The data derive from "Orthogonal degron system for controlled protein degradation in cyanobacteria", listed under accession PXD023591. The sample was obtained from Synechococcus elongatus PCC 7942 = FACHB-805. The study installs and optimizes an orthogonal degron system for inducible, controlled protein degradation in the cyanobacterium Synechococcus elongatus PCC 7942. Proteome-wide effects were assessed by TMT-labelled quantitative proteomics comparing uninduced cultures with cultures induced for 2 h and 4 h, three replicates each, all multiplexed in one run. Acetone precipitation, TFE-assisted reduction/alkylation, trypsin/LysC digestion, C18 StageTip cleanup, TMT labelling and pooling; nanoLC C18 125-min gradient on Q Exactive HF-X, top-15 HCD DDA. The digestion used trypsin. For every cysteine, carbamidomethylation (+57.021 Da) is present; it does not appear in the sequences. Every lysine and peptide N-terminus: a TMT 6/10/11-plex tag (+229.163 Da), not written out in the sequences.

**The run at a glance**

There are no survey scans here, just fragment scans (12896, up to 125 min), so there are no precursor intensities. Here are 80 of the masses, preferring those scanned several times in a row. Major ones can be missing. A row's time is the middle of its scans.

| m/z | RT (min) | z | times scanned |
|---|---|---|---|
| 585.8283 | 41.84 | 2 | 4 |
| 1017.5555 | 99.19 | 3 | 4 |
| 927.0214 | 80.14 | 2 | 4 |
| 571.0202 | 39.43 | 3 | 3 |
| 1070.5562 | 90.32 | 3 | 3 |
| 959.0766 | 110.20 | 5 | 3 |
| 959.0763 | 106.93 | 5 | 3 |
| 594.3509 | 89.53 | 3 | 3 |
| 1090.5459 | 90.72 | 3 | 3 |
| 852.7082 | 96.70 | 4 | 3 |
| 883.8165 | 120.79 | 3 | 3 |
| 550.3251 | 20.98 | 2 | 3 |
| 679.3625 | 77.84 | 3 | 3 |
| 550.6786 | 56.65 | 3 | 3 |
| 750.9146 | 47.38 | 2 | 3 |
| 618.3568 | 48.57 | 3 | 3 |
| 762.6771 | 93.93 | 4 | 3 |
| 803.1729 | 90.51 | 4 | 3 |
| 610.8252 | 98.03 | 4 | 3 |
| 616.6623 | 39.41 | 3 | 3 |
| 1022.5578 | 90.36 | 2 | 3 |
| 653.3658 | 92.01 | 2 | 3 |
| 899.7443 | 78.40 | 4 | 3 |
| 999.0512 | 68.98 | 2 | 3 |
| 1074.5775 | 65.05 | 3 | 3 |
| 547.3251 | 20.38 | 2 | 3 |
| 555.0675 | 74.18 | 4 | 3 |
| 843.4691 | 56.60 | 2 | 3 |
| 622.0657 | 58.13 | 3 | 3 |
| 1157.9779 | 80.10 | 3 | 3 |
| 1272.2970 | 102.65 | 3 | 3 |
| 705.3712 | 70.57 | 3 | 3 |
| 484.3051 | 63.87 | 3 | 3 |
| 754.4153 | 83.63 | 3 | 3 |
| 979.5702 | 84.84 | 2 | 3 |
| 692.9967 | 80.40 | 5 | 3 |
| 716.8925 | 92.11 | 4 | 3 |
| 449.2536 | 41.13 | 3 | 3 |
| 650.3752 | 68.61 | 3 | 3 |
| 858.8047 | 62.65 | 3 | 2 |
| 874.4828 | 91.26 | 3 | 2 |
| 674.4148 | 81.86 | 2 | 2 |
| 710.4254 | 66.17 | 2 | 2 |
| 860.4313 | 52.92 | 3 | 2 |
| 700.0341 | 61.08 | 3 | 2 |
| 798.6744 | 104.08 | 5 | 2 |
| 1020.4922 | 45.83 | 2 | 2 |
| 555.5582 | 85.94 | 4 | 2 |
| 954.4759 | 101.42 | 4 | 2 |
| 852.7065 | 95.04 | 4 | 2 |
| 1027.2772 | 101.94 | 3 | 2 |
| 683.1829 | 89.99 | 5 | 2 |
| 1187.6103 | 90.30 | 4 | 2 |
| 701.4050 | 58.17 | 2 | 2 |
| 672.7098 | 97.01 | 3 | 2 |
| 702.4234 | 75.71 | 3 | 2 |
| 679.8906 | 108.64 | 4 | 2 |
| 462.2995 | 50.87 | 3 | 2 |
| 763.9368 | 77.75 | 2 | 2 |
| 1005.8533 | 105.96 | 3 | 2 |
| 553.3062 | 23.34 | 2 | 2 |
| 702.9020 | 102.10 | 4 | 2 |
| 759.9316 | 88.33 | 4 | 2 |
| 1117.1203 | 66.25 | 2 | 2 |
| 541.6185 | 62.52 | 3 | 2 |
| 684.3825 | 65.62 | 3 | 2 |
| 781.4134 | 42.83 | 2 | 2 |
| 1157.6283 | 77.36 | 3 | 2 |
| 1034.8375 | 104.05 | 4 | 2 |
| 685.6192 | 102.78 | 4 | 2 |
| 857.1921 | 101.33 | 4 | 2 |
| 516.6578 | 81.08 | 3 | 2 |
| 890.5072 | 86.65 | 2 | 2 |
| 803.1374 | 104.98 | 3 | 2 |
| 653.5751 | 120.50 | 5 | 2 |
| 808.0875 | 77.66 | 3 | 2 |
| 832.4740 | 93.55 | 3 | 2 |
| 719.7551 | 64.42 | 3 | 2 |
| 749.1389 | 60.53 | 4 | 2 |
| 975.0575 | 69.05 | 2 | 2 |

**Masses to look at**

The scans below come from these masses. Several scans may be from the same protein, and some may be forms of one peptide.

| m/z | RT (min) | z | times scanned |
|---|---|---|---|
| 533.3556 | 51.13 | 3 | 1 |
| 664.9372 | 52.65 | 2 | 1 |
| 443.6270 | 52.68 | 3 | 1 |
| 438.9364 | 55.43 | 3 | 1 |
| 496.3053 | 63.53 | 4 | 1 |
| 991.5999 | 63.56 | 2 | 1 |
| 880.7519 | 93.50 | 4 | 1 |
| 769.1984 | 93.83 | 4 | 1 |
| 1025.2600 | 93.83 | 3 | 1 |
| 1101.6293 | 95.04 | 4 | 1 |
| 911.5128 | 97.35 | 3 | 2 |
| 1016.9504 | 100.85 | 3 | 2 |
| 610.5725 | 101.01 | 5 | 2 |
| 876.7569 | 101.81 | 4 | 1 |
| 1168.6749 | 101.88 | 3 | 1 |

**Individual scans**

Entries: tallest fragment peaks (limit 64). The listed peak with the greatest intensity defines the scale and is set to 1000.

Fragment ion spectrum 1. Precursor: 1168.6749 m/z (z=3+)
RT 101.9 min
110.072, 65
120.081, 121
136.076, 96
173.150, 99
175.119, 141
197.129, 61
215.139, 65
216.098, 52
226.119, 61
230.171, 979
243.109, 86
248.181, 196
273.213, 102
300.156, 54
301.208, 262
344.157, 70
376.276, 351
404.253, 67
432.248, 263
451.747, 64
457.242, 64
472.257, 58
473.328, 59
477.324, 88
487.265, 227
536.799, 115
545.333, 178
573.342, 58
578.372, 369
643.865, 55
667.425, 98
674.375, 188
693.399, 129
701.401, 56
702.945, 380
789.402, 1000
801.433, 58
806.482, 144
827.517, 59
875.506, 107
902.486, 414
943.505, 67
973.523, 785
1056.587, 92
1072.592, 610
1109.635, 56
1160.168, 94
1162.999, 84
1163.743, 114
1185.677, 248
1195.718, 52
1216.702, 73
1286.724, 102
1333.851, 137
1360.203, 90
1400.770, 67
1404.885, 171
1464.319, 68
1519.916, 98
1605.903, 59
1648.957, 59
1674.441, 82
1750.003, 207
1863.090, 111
Interpreted peaks: 376.276 is y1 +K, 477.324 is y2 +T, 578.372 is y3 +T, 693.399 is y4 +D, 806.482 is y5 +L, 1163.743 is y6 +K, 1333.851 is y8 +GL, 667.425 is y8²⁺, 1404.885 is y9 +A, 702.945 is y9²⁺, 1519.916 is y10 +D, 1648.957 is y11 +E, 1750.003 is y12 +T, 875.506 is y12²⁺, 1863.090 is y13 +I, 1109.635 is y17²⁺, 1160.168 is y18²⁺ +T, 1216.702 is y19²⁺ +L, 301.208 is b1 +A, 432.248 is b2 +M, 545.333 is b3 +L, 674.375 is b4 +E, 789.402 is b5 +D, 902.486 is b6 +I, 973.523 is b7 +A, 1072.592 is b8 +V, 1185.677 is b9 +L, 1286.724 is b10 +T, 1400.770 is b12 +GG, 273.213 is a1, 404.253 is a2, 1162.999 is prec-NH3³⁺, 197.129 is int(LT-H2O), 215.139 is int(LT), 216.098 is int(TGG), 243.109 is int(GGQ), 300.156 is int(DIA), 344.157 is int(TGGQ), 230.171 is cleaved tag
Call: AMLEDIAVLTGGQLITEDAGLKLDTTK (confidence 99%)

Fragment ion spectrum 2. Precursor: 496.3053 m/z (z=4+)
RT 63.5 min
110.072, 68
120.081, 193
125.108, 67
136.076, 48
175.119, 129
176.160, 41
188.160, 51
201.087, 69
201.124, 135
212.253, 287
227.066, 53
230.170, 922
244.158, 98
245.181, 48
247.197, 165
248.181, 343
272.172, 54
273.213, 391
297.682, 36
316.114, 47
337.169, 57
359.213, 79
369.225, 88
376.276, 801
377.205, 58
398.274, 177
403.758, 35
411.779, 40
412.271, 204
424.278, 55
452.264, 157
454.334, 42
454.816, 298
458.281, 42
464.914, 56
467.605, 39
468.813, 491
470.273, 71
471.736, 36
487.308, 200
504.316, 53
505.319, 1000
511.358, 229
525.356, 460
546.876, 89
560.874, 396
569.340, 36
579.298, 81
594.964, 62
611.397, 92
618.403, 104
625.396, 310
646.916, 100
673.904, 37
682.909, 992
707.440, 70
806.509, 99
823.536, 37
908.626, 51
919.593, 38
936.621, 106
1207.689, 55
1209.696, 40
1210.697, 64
Interpreted peaks: 376.276 is y1 +K, 505.319 is y2 +E, 618.403 is y3 +I, 823.536 is b6, 412.271 is b6²⁺, 936.621 is b7 +I, 468.813 is b7²⁺, 525.356 is b8²⁺ +I, 560.874 is b9²⁺ +A, 625.396 is b10²⁺ +E, 682.909 is b11²⁺ +D, 487.308 is y2-H2O, 244.158 is y2-H2O²⁺, 297.682 is b4-NH3²⁺, 707.440 is b5-NH3, 806.509 is b6-NH3, 403.758 is b6-NH3²⁺, 919.593 is b7-NH3, 673.904 is b11-H2O²⁺, 273.213 is a1, 908.626 is a7, 201.087 is int(AE), 316.114 is int(AED), 230.170 is cleaved tag
Call: AGRPLVIIAEDIEK (confidence 99%)

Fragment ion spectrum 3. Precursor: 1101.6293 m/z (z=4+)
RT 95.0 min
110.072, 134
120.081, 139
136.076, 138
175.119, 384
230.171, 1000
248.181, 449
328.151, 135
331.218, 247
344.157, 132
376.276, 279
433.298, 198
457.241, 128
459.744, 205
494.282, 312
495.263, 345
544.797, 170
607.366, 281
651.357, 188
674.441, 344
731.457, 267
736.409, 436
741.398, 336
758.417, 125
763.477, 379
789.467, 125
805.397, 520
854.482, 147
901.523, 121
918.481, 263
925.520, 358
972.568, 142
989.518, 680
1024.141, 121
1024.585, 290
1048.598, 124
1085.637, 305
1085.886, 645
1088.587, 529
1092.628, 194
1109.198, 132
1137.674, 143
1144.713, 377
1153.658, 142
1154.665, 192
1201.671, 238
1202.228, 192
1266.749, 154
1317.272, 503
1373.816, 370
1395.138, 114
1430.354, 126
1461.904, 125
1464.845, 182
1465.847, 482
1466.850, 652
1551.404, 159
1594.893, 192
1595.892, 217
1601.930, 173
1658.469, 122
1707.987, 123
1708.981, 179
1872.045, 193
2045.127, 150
Interpreted peaks: 376.276 is y1 +K, 433.298 is y2 +G, 674.441 is y4 +QL, 789.467 is y5 +D, 1461.904 is y9, 731.457 is y9²⁺, 1024.141 is y12²⁺ +KLD, 1109.198 is y14²⁺ +GL, 1144.713 is y15²⁺ +A, 763.477 is y15³⁺, 1202.228 is y16²⁺ +D, 1266.749 is y17²⁺ +E, 1317.272 is y18²⁺ +T, 1373.816 is y19²⁺ +I, 1430.354 is y20²⁺ +L, 1551.404 is y23²⁺ +GGQ, 1601.930 is y24²⁺ +T, 1658.469 is y25²⁺ +L, 805.397 is b5, 918.481 is b6 +I, 989.518 is b7 +A, 1088.587 is b8 +V, 1201.671 is b9 +L, 1872.045 is b16, 741.398 is b5-CH4SO, 854.482 is b6-CH4SO, 925.520 is b7-CH4SO, 1024.585 is b8-CH4SO, 1137.674 is b9-CH4SO, 1085.637 is prec-CH4SO⁴⁺, 344.157 is int(TGGQ), 230.171 is cleaved tag, 1085.886 is prec-CH4SO⁴⁺ isotope
Call: AM[+15.9949]LEDIAVLTGGQLITEDAGLKLDTTKLDQLGK (confidence 99%)
Probably co-isolated: TYIEPLTPELVAQVIER/2 at m/z 1100.62, with 175.119 is y1, 494.282 is b2, 607.366 is b3, 736.409 is b4, 1153.658 is y10, 1464.845 is y13

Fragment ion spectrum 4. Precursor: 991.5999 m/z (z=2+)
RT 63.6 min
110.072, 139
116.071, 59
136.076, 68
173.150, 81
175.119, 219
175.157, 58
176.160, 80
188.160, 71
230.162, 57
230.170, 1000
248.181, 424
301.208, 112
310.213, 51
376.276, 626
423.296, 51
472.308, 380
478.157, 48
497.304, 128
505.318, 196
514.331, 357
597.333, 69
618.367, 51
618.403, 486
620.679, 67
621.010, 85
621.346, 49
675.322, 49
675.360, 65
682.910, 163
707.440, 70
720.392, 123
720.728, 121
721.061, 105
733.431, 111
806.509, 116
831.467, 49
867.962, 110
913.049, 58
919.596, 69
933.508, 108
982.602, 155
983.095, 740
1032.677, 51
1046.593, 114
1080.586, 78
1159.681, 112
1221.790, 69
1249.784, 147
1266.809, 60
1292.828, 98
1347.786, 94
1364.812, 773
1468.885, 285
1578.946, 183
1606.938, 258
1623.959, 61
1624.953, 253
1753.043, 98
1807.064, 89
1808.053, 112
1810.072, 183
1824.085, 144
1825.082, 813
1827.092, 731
The same neutral mass as scan 2, at another charge and at about the same time. Recurring here: that scan's b11²⁺, y1, y2 and y3.
Interpreted peaks: 376.276 is y1 +K, 505.318 is y2 +E, 618.403 is y3 +I, 733.431 is y4 +D, 933.508 is y6 +AE, 1046.593 is y7 +I, 1159.681 is y8 +I, 1468.885 is y11 +PLV, 301.208 is b1 +A, 514.331 is b3 +GR, 1249.784 is b10, 1364.812 is b11 +D, 682.910 is b11²⁺, 1606.938 is b13 +IE, 497.304 is b3-NH3, 707.440 is b5-NH3, 806.509 is b6-NH3, 919.596 is b7-NH3, 1032.677 is b8-NH3, 1347.786 is b11-NH3, 1221.790 is a10, 1578.946 is a13, 982.602 is prec-H2O²⁺, 983.095 is prec-NH3²⁺, 310.213 is int(PLV), 423.296 is int(PLVI), 230.170 is cleaved tag
Call: AGRPLVIIAEDIEK (confidence 99%)

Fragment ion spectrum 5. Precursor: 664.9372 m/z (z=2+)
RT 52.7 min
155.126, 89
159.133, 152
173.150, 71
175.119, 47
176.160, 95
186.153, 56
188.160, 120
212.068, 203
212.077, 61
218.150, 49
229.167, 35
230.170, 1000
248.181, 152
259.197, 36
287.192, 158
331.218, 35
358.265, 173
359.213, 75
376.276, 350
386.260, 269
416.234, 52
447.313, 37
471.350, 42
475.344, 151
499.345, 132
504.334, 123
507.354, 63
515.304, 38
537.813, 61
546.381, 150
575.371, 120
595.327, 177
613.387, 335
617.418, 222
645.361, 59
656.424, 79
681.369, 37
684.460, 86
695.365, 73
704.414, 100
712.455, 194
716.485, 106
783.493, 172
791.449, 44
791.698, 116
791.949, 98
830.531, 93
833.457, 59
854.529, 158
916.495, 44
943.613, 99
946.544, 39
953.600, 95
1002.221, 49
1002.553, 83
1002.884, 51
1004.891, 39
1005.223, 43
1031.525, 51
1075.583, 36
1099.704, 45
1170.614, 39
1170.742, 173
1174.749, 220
Interpreted peaks: 376.276 is y1 +K, 475.344 is y2 +V, 546.381 is y3 +A, 617.418 is y4 +A, 716.485 is y5 +V, 830.531 is y6 +N, 943.613 is y7 +L, 287.192 is b1 +G, 386.260 is b2 +V, 499.345 is b3 +L, 613.387 is b4 +N, 712.455 is b5 +V, 783.493 is b6 +A, 854.529 is b7 +A, 953.600 is b8 +V, 259.197 is a1, 358.265 is a2, 471.350 is a3, 684.460 is a5, 656.424 is prec-NH3²⁺, 230.170 is cleaved tag
Call: GVLNVAAVK (confidence 99%)

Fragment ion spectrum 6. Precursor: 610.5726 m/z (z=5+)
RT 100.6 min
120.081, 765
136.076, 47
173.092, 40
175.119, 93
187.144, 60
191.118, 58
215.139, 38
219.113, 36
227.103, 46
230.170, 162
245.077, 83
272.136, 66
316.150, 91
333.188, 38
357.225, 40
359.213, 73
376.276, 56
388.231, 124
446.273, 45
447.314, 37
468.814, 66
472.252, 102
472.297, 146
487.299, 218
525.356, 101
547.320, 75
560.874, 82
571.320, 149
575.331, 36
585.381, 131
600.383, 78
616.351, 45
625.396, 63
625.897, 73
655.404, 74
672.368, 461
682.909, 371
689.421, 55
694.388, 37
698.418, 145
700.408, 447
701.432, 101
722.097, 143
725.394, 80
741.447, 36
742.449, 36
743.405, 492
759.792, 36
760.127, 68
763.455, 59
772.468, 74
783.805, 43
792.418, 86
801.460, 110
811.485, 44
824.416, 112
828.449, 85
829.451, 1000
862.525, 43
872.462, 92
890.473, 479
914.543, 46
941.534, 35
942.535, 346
Against scan 2, this peptide measures about 1066.63 Da heavier. Shared peaks include scan 2's b7²⁺, b8²⁺, b9²⁺, b10²⁺ and b11²⁺.
Interpreted peaks: 175.119 is y1 +R, 388.231 is y3 +VN, 487.299 is y4 +V, 600.383 is y5 +L, 701.432 is y6 +T, 772.468 is y7 +A, 468.814 is b7²⁺, 525.356 is b8²⁺ +I, 560.874 is b9²⁺ +A, 625.396 is b10²⁺ +E, 682.909 is b11²⁺ +D, 655.404 is b14³⁺ +IEK, 698.418 is b15³⁺ +E, 722.097 is b16³⁺ +A, 759.792 is b17³⁺ +L, 272.136 is y2-NH3, 616.351 is int(EKE), 230.170 is cleaved tag, 625.897 is b10²⁺ isotope, 760.127 is b17³⁺ isotope
Call: AGRPLVIIAEDIEKEALATLVVNR (confidence 99%)
Probably co-isolated: EILDEIFATVRPEA/3 at m/z 611.34, with 316.150 is y3, 472.252 is y4, 472.297 is b2, 571.320 is y5, 585.381 is b3, 672.368 is y6, 700.408 is b4, 743.405 is y7, 829.451 is b5, 890.473 is y8, 942.535 is b6

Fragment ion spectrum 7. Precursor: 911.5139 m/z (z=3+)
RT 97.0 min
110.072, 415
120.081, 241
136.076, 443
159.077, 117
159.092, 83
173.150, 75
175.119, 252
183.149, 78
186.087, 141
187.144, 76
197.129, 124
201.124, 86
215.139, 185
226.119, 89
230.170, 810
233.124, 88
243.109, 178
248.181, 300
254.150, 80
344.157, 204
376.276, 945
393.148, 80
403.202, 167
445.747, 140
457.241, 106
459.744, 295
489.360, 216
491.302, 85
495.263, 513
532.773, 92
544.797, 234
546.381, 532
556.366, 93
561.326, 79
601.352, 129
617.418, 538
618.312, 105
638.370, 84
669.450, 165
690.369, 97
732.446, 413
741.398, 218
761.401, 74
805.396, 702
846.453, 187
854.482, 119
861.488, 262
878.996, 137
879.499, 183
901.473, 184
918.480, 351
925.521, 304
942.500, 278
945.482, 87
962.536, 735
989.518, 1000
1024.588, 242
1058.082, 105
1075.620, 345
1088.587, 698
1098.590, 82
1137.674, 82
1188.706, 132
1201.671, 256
Compared with scan 3, this peptide measures about 1670.97 Da lighter. The peaks in common include that scan's b5, b6, b7, b8, b9 and y1.
Interpreted peaks: 376.276 is y1 +K, 489.360 is y2 +L, 546.381 is y3 +G, 617.418 is y4 +A, 732.446 is y5 +D, 861.488 is y6 +E, 962.536 is y7 +T, 1075.620 is y8 +I, 1188.706 is y9 +L, 561.326 is b3 +AM[+15.9949]L, 690.369 is b4 +E, 805.396 is b5 +D, 918.480 is b6 +I, 989.518 is b7 +A, 1088.587 is b8 +V, 1201.671 is b9 +L, 741.398 is b5-CH4SO, 854.482 is b6-CH4SO, 925.521 is b7-CH4SO, 1024.588 is b8-CH4SO, 1137.674 is b9-CH4SO, 159.077 is int(TG), 186.087 is int(GQ), 187.144 is int(LT-CO), 197.129 is int(LT-H2O), 215.139 is int(LT), 243.109 is int(GGQ), 344.157 is int(TGGQ), 230.170 is cleaved tag
Call: AM[+15.9949]LEDIAVLTGGQLITEDAGLK (confidence 99%)

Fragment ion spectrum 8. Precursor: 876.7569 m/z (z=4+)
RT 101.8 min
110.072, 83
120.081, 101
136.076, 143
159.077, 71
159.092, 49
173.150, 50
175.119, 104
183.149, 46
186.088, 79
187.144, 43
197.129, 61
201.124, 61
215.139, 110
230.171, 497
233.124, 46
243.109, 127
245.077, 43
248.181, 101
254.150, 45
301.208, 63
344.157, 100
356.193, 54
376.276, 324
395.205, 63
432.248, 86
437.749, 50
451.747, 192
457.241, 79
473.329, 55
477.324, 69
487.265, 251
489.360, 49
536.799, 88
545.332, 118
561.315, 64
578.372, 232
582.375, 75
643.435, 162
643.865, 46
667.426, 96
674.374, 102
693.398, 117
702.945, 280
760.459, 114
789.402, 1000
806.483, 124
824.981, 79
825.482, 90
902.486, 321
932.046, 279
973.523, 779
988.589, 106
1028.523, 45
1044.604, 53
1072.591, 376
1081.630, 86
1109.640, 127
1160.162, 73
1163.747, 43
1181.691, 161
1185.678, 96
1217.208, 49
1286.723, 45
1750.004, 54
Same neutral mass as scan 1, at another charge and at about the same time. The peaks in common include that scan's y4, y5, y6, y8²⁺, y9²⁺, y12, y17²⁺ and y18²⁺.
Interpreted peaks: 376.276 is y1 +K, 477.324 is y2 +T, 578.372 is y3 +T, 693.398 is y4 +D, 806.483 is y5 +L, 1163.747 is y6 +K, 582.375 is y6²⁺, 667.426 is y8²⁺ +GL, 702.945 is y9²⁺ +A, 760.459 is y10²⁺ +D, 824.981 is y11²⁺ +E, 1750.004 is y12 +T, 932.046 is y13²⁺ +I, 988.589 is y14²⁺ +L, 1109.640 is y17²⁺ +GGQ, 1160.162 is y18²⁺ +T, 301.208 is b1 +A, 432.248 is b2 +M, 545.332 is b3 +L, 674.374 is b4 +E, 789.402 is b5 +D, 902.486 is b6 +I, 973.523 is b7 +A, 1072.591 is b8 +V, 1185.678 is b9 +L, 1286.723 is b10 +T, 1044.604 is a8, 159.077 is int(TG), 186.088 is int(GQ), 187.144 is int(LT-CO), 197.129 is int(LT-H2O), 215.139 is int(LT), 243.109 is int(GGQ), 245.077 is int(ED), 344.157 is int(TGGQ), 356.193 is int(GGQL), 230.171 is cleaved tag, 825.482 is y11²⁺ isotope
Call: AMLEDIAVLTGGQLITEDAGLKLDTTK (confidence 99%)

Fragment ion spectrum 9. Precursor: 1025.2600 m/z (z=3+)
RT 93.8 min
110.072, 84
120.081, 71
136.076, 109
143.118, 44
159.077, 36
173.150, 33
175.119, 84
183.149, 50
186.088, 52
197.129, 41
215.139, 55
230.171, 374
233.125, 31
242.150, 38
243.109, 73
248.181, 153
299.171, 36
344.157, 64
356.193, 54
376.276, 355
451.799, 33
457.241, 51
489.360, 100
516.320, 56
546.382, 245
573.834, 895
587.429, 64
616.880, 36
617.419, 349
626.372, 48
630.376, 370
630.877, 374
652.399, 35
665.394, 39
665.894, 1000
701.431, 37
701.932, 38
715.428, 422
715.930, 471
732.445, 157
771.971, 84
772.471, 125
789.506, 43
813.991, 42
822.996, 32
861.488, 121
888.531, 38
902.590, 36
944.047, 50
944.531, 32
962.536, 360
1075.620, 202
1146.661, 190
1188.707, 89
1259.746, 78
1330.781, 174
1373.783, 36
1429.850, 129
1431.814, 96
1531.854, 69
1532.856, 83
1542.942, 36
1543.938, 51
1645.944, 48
Compared with scan 7, the neutral mass is about 341.24 Da heavier. Shared peaks include scan 7's y2, y3, y4, y5, y6, y7, y8 and y9. Shifted by that mass: that scan's b6 to 1259.746 (b7 here), b7 to 1330.781 (b8 here), b8 to 1429.850 (b9 here), b9 to 1542.942 (b10 here).
Interpreted peaks: 376.276 is y1 +K, 489.360 is y2 +L, 546.382 is y3 +G, 617.419 is y4 +A, 732.445 is y5 +D, 861.488 is y6 +E, 962.536 is y7 +T, 1075.620 is y8 +I, 1188.707 is y9 +L, 1373.783 is y11 +GQ, 1531.854 is y13 +TG, 587.429 is b1 +K, 789.506 is b3 +AM, 902.590 is b4 +L, 451.799 is b4²⁺, 516.320 is b5²⁺ +E, 1146.661 is b6 +D, 573.834 is b6²⁺, 1259.746 is b7 +I, 630.376 is b7²⁺, 1330.781 is b8 +A, 665.894 is b8²⁺, 1429.850 is b9 +V, 715.428 is b9²⁺, 1542.942 is b10 +L, 771.971 is b10²⁺, 944.531 is y7-H2O, 159.077 is int(TG), 186.088 is int(GQ), 197.129 is int(LT-H2O), 215.139 is int(LT), 242.150 is int(QL), 243.109 is int(GGQ), 299.171 is int(GQL), 344.157 is int(TGGQ), 356.193 is int(GGQL), 230.171 is cleaved tag, 630.877 is b7²⁺ isotope, 715.930 is b9²⁺ isotope, 772.471 is b10²⁺ isotope, 1532.856 is y13 isotope, 1543.938 is b10 isotope
Call: KAMLEDIAVLTGGQLITEDAGLK (confidence 99%)

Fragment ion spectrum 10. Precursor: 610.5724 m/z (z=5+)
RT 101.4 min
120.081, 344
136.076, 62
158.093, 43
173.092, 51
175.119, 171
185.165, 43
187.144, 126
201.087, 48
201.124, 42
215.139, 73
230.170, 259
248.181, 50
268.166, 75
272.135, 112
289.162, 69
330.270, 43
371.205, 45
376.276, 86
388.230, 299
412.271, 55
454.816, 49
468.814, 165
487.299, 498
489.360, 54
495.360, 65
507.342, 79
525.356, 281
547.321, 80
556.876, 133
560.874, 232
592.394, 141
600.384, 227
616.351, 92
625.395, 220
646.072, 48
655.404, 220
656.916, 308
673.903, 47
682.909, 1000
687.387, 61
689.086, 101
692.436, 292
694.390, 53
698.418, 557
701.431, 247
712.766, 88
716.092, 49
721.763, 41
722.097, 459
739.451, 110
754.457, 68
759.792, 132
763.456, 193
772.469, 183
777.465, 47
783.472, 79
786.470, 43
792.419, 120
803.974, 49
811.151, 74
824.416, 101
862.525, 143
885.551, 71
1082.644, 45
Same precursor as scan 6. Shared peaks include scan 6's b16³⁺, b17³⁺, y1, y3, y4, y5, y6 and y7.
Interpreted peaks: 175.119 is y1 +R, 289.162 is y2 +N, 388.230 is y3 +V, 487.299 is y4 +V, 600.384 is y5 +L, 701.431 is y6 +T, 772.469 is y7 +A, 885.551 is y8 +L, 786.470 is y12²⁺, 412.271 is b6²⁺, 468.814 is b7²⁺ +I, 525.356 is b8²⁺ +I, 560.874 is b9²⁺ +A, 625.395 is b10²⁺ +E, 682.909 is b11²⁺ +D, 739.451 is b12²⁺ +I, 803.974 is b13²⁺ +E, 655.404 is b14³⁺ +K, 698.418 is b15³⁺ +E, 1082.644 is b16²⁺ +A, 722.097 is b16³⁺, 759.792 is b17³⁺ +L, 783.472 is b18³⁺ +A, 158.093 is y1-NH3, 272.135 is y2-NH3, 371.205 is y3-NH3, 754.457 is y7-H2O, 777.465 is y12-H2O²⁺, 673.903 is b11-H2O²⁺, 173.092 is int(AT), 187.144 is int(TL-CO), 201.087 is int(AE), 215.139 is int(TL), 616.351 is int(EKE), 687.387 is int(EKEA), 230.170 is cleaved tag
Call: AGRPLVIIAEDIEKEALATLVVNR (confidence 99%)

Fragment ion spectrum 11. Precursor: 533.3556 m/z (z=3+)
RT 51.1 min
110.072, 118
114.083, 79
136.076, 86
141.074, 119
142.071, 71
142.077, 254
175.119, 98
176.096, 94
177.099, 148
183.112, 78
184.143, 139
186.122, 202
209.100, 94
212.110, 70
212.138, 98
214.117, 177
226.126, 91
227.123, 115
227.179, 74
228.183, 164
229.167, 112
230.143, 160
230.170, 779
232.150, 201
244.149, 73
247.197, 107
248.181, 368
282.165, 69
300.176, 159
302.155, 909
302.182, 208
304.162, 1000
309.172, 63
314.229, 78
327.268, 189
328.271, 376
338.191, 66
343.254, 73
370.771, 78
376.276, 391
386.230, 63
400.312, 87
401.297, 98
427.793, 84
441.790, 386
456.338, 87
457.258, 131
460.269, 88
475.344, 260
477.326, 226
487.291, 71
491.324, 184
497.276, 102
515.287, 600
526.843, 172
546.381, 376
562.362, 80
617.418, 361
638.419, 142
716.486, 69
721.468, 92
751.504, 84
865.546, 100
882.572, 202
Compared with scan 5, this peptide measures about 269.19 Da heavier. Shared peaks include scan 5's y1, y2, y3, y4 and y5. Moved by the same mass: that scan's b4 to 882.572 (b6 here).
Interpreted peaks: 376.276 is y1 +K, 475.344 is y2 +V, 546.381 is y3 +A, 617.418 is y4 +A, 716.486 is y5 +V, 343.254 is b1 +L, 882.572 is b6, 441.790 is b6²⁺, 491.324 is b7²⁺ +V, 526.843 is b8²⁺ +A, 562.362 is b9²⁺ +A, 638.419 is b4-NH3, 751.504 is b5-NH3, 865.546 is b6-NH3, 230.170 is cleaved tag
Call: LRGVLNVAAVK (confidence 99%)

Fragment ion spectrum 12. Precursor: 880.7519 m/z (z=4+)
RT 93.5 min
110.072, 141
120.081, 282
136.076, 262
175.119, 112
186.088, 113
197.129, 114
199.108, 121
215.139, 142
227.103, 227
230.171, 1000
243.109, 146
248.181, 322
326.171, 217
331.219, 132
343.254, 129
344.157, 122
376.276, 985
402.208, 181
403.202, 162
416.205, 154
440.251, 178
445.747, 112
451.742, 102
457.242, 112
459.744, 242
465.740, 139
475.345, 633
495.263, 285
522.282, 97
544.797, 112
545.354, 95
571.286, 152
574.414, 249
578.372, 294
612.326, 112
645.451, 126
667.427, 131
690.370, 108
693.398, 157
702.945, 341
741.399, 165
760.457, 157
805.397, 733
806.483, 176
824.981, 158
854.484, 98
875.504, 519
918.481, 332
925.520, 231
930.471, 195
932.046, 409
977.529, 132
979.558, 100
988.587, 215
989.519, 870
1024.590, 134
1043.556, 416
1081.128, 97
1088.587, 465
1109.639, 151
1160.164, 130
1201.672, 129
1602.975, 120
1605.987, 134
Relative to scan 1, this peptide measures about 15.98 Da heavier. The peaks in common include scan 1's y3, y4, y5, y8²⁺, y9²⁺, y12²⁺, y17²⁺ and y18²⁺. Shifted by that mass: scan 1's b5 to 805.397, b6 to 918.481, b7 to 989.519, b8 to 1088.587, b9 to 1201.672.
Interpreted peaks: 376.276 is y1 +K, 578.372 is y3 +TT, 693.398 is y4 +D, 806.483 is y5 +L, 667.427 is y8²⁺ +GLK, 702.945 is y9²⁺ +A, 760.457 is y10²⁺ +D, 824.981 is y11²⁺ +E, 875.504 is y12²⁺ +T, 932.046 is y13²⁺ +I, 988.587 is y14²⁺ +L, 1081.128 is y16²⁺ +GQ, 1109.639 is y17²⁺ +G, 1160.164 is y18²⁺ +T, 690.370 is b4, 805.397 is b5 +D, 918.481 is b6 +I, 989.519 is b7 +A, 1088.587 is b8 +V, 1201.672 is b9 +L, 741.399 is b5-CH4SO, 854.484 is b6-CH4SO, 925.520 is b7-CH4SO, 1024.590 is b8-CH4SO, 186.088 is int(GQ), 197.129 is int(LT-H2O), 215.139 is int(LT), 243.109 is int(GGQ), 344.157 is int(TGGQ), 230.171 is cleaved tag
Call: AM[+15.9949]LEDIAVLTGGQLITEDAGLKLDTTK (confidence 99%)

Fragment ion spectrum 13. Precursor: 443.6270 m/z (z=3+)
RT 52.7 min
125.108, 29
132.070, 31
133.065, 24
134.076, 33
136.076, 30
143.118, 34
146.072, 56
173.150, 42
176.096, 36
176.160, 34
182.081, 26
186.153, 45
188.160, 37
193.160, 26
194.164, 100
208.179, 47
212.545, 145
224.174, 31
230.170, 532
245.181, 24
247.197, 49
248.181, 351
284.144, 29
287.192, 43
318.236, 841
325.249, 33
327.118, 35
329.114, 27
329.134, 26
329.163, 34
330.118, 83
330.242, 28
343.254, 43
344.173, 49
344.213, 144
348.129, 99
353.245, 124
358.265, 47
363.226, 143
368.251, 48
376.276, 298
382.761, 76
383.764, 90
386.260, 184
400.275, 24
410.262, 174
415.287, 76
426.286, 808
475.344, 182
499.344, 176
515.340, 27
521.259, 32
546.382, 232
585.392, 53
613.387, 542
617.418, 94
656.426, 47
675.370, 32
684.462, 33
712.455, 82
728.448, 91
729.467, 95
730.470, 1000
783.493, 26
The same neutral mass as scan 5, at another charge and at about the same time. Recurring here: scan 5's b3, b4, b5, b6, y1, y2, y3 and y4.
Interpreted peaks: 376.276 is y1 +K, 475.344 is y2 +V, 546.382 is y3 +A, 617.418 is y4 +A, 287.192 is b1 +G, 386.260 is b2 +V, 499.344 is b3 +L, 613.387 is b4 +N, 712.455 is b5 +V, 783.493 is b6 +A, 368.251 is b2-H2O, 358.265 is a2, 585.392 is a4, 684.462 is a5, 230.170 is cleaved tag
Call: GVLNVAAVK (confidence 99%)

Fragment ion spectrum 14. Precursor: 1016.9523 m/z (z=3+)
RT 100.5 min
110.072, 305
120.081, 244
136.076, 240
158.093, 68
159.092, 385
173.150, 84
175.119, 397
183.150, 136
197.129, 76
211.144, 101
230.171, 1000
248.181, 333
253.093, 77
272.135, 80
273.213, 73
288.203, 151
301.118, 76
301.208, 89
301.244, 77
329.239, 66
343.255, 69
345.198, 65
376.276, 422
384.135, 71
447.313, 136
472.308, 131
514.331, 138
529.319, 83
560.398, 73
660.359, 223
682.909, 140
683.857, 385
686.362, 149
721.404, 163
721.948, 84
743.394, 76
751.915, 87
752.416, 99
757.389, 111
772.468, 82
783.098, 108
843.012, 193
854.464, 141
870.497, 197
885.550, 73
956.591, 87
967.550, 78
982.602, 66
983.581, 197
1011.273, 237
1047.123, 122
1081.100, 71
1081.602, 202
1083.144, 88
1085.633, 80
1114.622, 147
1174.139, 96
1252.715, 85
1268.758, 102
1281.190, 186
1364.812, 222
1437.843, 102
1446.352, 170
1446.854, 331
The same neutral mass as scan 6, at another charge and at about the same time. Recurring here: that scan's b11²⁺, y1 and y7.
Interpreted peaks: 175.119 is y1 +R, 772.468 is y7, 885.550 is y8 +L, 956.591 is y9 +A, 1085.633 is y10 +E, 721.948 is y11²⁺ +K, 843.012 is y13²⁺ +IE, 301.208 is b1 +A, 514.331 is b3 +GR, 1364.812 is b11, 682.909 is b11²⁺, 982.602 is b14²⁺ +IEK, 1047.123 is b15²⁺ +E, 158.093 is y1-NH3, 272.135 is y2-NH3, 273.213 is a1, 1011.273 is prec-NH3³⁺, 230.171 is cleaved tag
Call: AGRPLVIIAEDIEKEALATLVVNR (confidence 90%)
Probably co-isolated: ELGMPIIMHDFLTAGFTANTTLAK/3 at m/z 1017.56, with 376.276 is y1, 447.313 is y2, 529.319 is b3, 560.398 is y3, 660.359 is b4, 870.497 is b6, 983.581 is b7, 1114.622 is b8, 1252.715 is y10

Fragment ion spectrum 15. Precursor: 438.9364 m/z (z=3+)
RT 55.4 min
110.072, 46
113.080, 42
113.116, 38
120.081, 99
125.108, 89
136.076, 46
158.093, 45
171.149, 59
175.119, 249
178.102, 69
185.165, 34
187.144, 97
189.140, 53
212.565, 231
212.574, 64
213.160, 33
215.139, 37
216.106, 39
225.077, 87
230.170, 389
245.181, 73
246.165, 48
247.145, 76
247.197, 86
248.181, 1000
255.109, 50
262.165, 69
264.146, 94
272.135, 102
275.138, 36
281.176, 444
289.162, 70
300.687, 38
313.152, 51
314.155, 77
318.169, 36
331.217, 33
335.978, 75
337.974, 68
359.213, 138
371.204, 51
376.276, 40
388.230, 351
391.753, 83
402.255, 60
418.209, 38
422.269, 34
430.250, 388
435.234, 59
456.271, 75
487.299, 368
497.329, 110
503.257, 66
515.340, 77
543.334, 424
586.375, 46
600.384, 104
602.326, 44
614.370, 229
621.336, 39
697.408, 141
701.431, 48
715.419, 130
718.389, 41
Relative to scan 10, the neutral mass is about 1734.04 Da lighter. The peaks in common include scan 10's y1, y2, y3, y4, y5 and y6.
Interpreted peaks: 175.119 is y1 +R, 289.162 is y2 +N, 388.230 is y3 +V, 487.299 is y4 +V, 600.384 is y5 +L, 701.431 is y6 +T, 359.213 is b1 +E, 430.250 is b2 +A, 543.334 is b3 +L, 614.370 is b4 +A, 715.419 is b5 +T, 158.093 is y1-NH3, 272.135 is y2-NH3, 371.204 is y3-NH3, 697.408 is b5-H2O, 331.217 is a1, 402.255 is a2, 515.340 is a3, 586.375 is a4, 230.170 is cleaved tag
Call: EALATLVVNR (confidence 99%)

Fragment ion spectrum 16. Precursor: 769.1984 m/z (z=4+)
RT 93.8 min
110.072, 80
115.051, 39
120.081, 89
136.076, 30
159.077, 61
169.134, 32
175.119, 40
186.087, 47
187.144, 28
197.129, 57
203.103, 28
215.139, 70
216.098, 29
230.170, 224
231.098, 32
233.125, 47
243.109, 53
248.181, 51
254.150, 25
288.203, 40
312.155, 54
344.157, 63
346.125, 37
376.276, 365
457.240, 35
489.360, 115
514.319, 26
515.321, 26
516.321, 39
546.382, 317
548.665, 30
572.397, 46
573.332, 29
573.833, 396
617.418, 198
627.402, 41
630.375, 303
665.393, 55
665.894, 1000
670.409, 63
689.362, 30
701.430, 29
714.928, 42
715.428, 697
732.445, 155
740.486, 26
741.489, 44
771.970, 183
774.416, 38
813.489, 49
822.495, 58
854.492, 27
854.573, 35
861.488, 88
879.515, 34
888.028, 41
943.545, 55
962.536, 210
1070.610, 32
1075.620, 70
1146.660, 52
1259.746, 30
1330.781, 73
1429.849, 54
The same neutral mass as scan 9, in a different charge state and at about the same time. Shared peaks include that scan's y1, y2, y3, y4, y5, y6, y7 and y8.
Interpreted peaks: 376.276 is y1 +K, 489.360 is y2 +L, 546.382 is y3 +G, 617.418 is y4 +A, 732.445 is y5 +D, 861.488 is y6 +E, 962.536 is y7 +T, 1075.620 is y8 +I, 516.321 is b5²⁺, 1146.660 is b6 +D, 573.833 is b6²⁺, 1259.746 is b7 +I, 630.375 is b7²⁺, 1330.781 is b8 +A, 665.894 is b8²⁺, 1429.849 is b9 +V, 715.428 is b9²⁺, 771.970 is b10²⁺ +L, 822.495 is b11²⁺ +T, 879.515 is b13²⁺ +GG, 943.545 is b14²⁺ +Q, 813.489 is b11-H2O²⁺, 115.051 is int(GG), 159.077 is int(TG), 186.087 is int(GQ), 187.144 is int(LT-CO), 197.129 is int(LT-H2O), 203.103 is int(TE-CO), 215.139 is int(LT), 216.098 is int(TGG), 231.098 is int(TE), 243.109 is int(GGQ), 344.157 is int(TGGQ), 346.125 is int(TED), 230.170 is cleaved tag
Call: KAMLEDIAVLTGGQLITEDAGLK (confidence 99%)

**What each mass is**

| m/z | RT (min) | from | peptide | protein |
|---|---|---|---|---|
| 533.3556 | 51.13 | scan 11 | LRGVLNVAAVK | groEL |
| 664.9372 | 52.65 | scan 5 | GVLNVAAVK | groEL |
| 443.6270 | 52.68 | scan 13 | GVLNVAAVK | groEL |
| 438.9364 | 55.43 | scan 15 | EALATLVVNR | groEL |
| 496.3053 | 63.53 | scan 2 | AGRPLVIIAEDIEK | groEL |
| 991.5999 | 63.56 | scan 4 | AGRPLVIIAEDIEK | groEL |
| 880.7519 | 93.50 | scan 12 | AM[+15.9949]LEDIAVLTGGQLITEDAGLKLDTTK | groEL |
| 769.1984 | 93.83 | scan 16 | KAMLEDIAVLTGGQLITEDAGLK | groEL |
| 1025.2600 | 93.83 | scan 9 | KAMLEDIAVLTGGQLITEDAGLK | groEL |
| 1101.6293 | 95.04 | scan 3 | AM[+15.9949]LEDIAVLTGGQLITEDAGLKLDTTKLDQLGK | groEL |
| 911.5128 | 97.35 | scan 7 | AM[+15.9949]LEDIAVLTGGQLITEDAGLK | groEL |
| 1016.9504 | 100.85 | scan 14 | AGRPLVIIAEDIEKEALATLVVNR | groEL |
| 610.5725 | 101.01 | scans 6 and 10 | AGRPLVIIAEDIEKEALATLVVNR | groEL |
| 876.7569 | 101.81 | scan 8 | AMLEDIAVLTGGQLITEDAGLKLDTTK | groEL |
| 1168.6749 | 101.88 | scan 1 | AMLEDIAVLTGGQLITEDAGLKLDTTK | groEL |

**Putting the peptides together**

- Scans 1, 2, 3, 4, 5, 6, 7, 8, 9, 10, 11, 12, 13, 14, 15 and 16: 9 peptides of Chaperonin GroEL (groEL, P22879). These scans cover residues 242-276 and 285-318 of its 544 residues.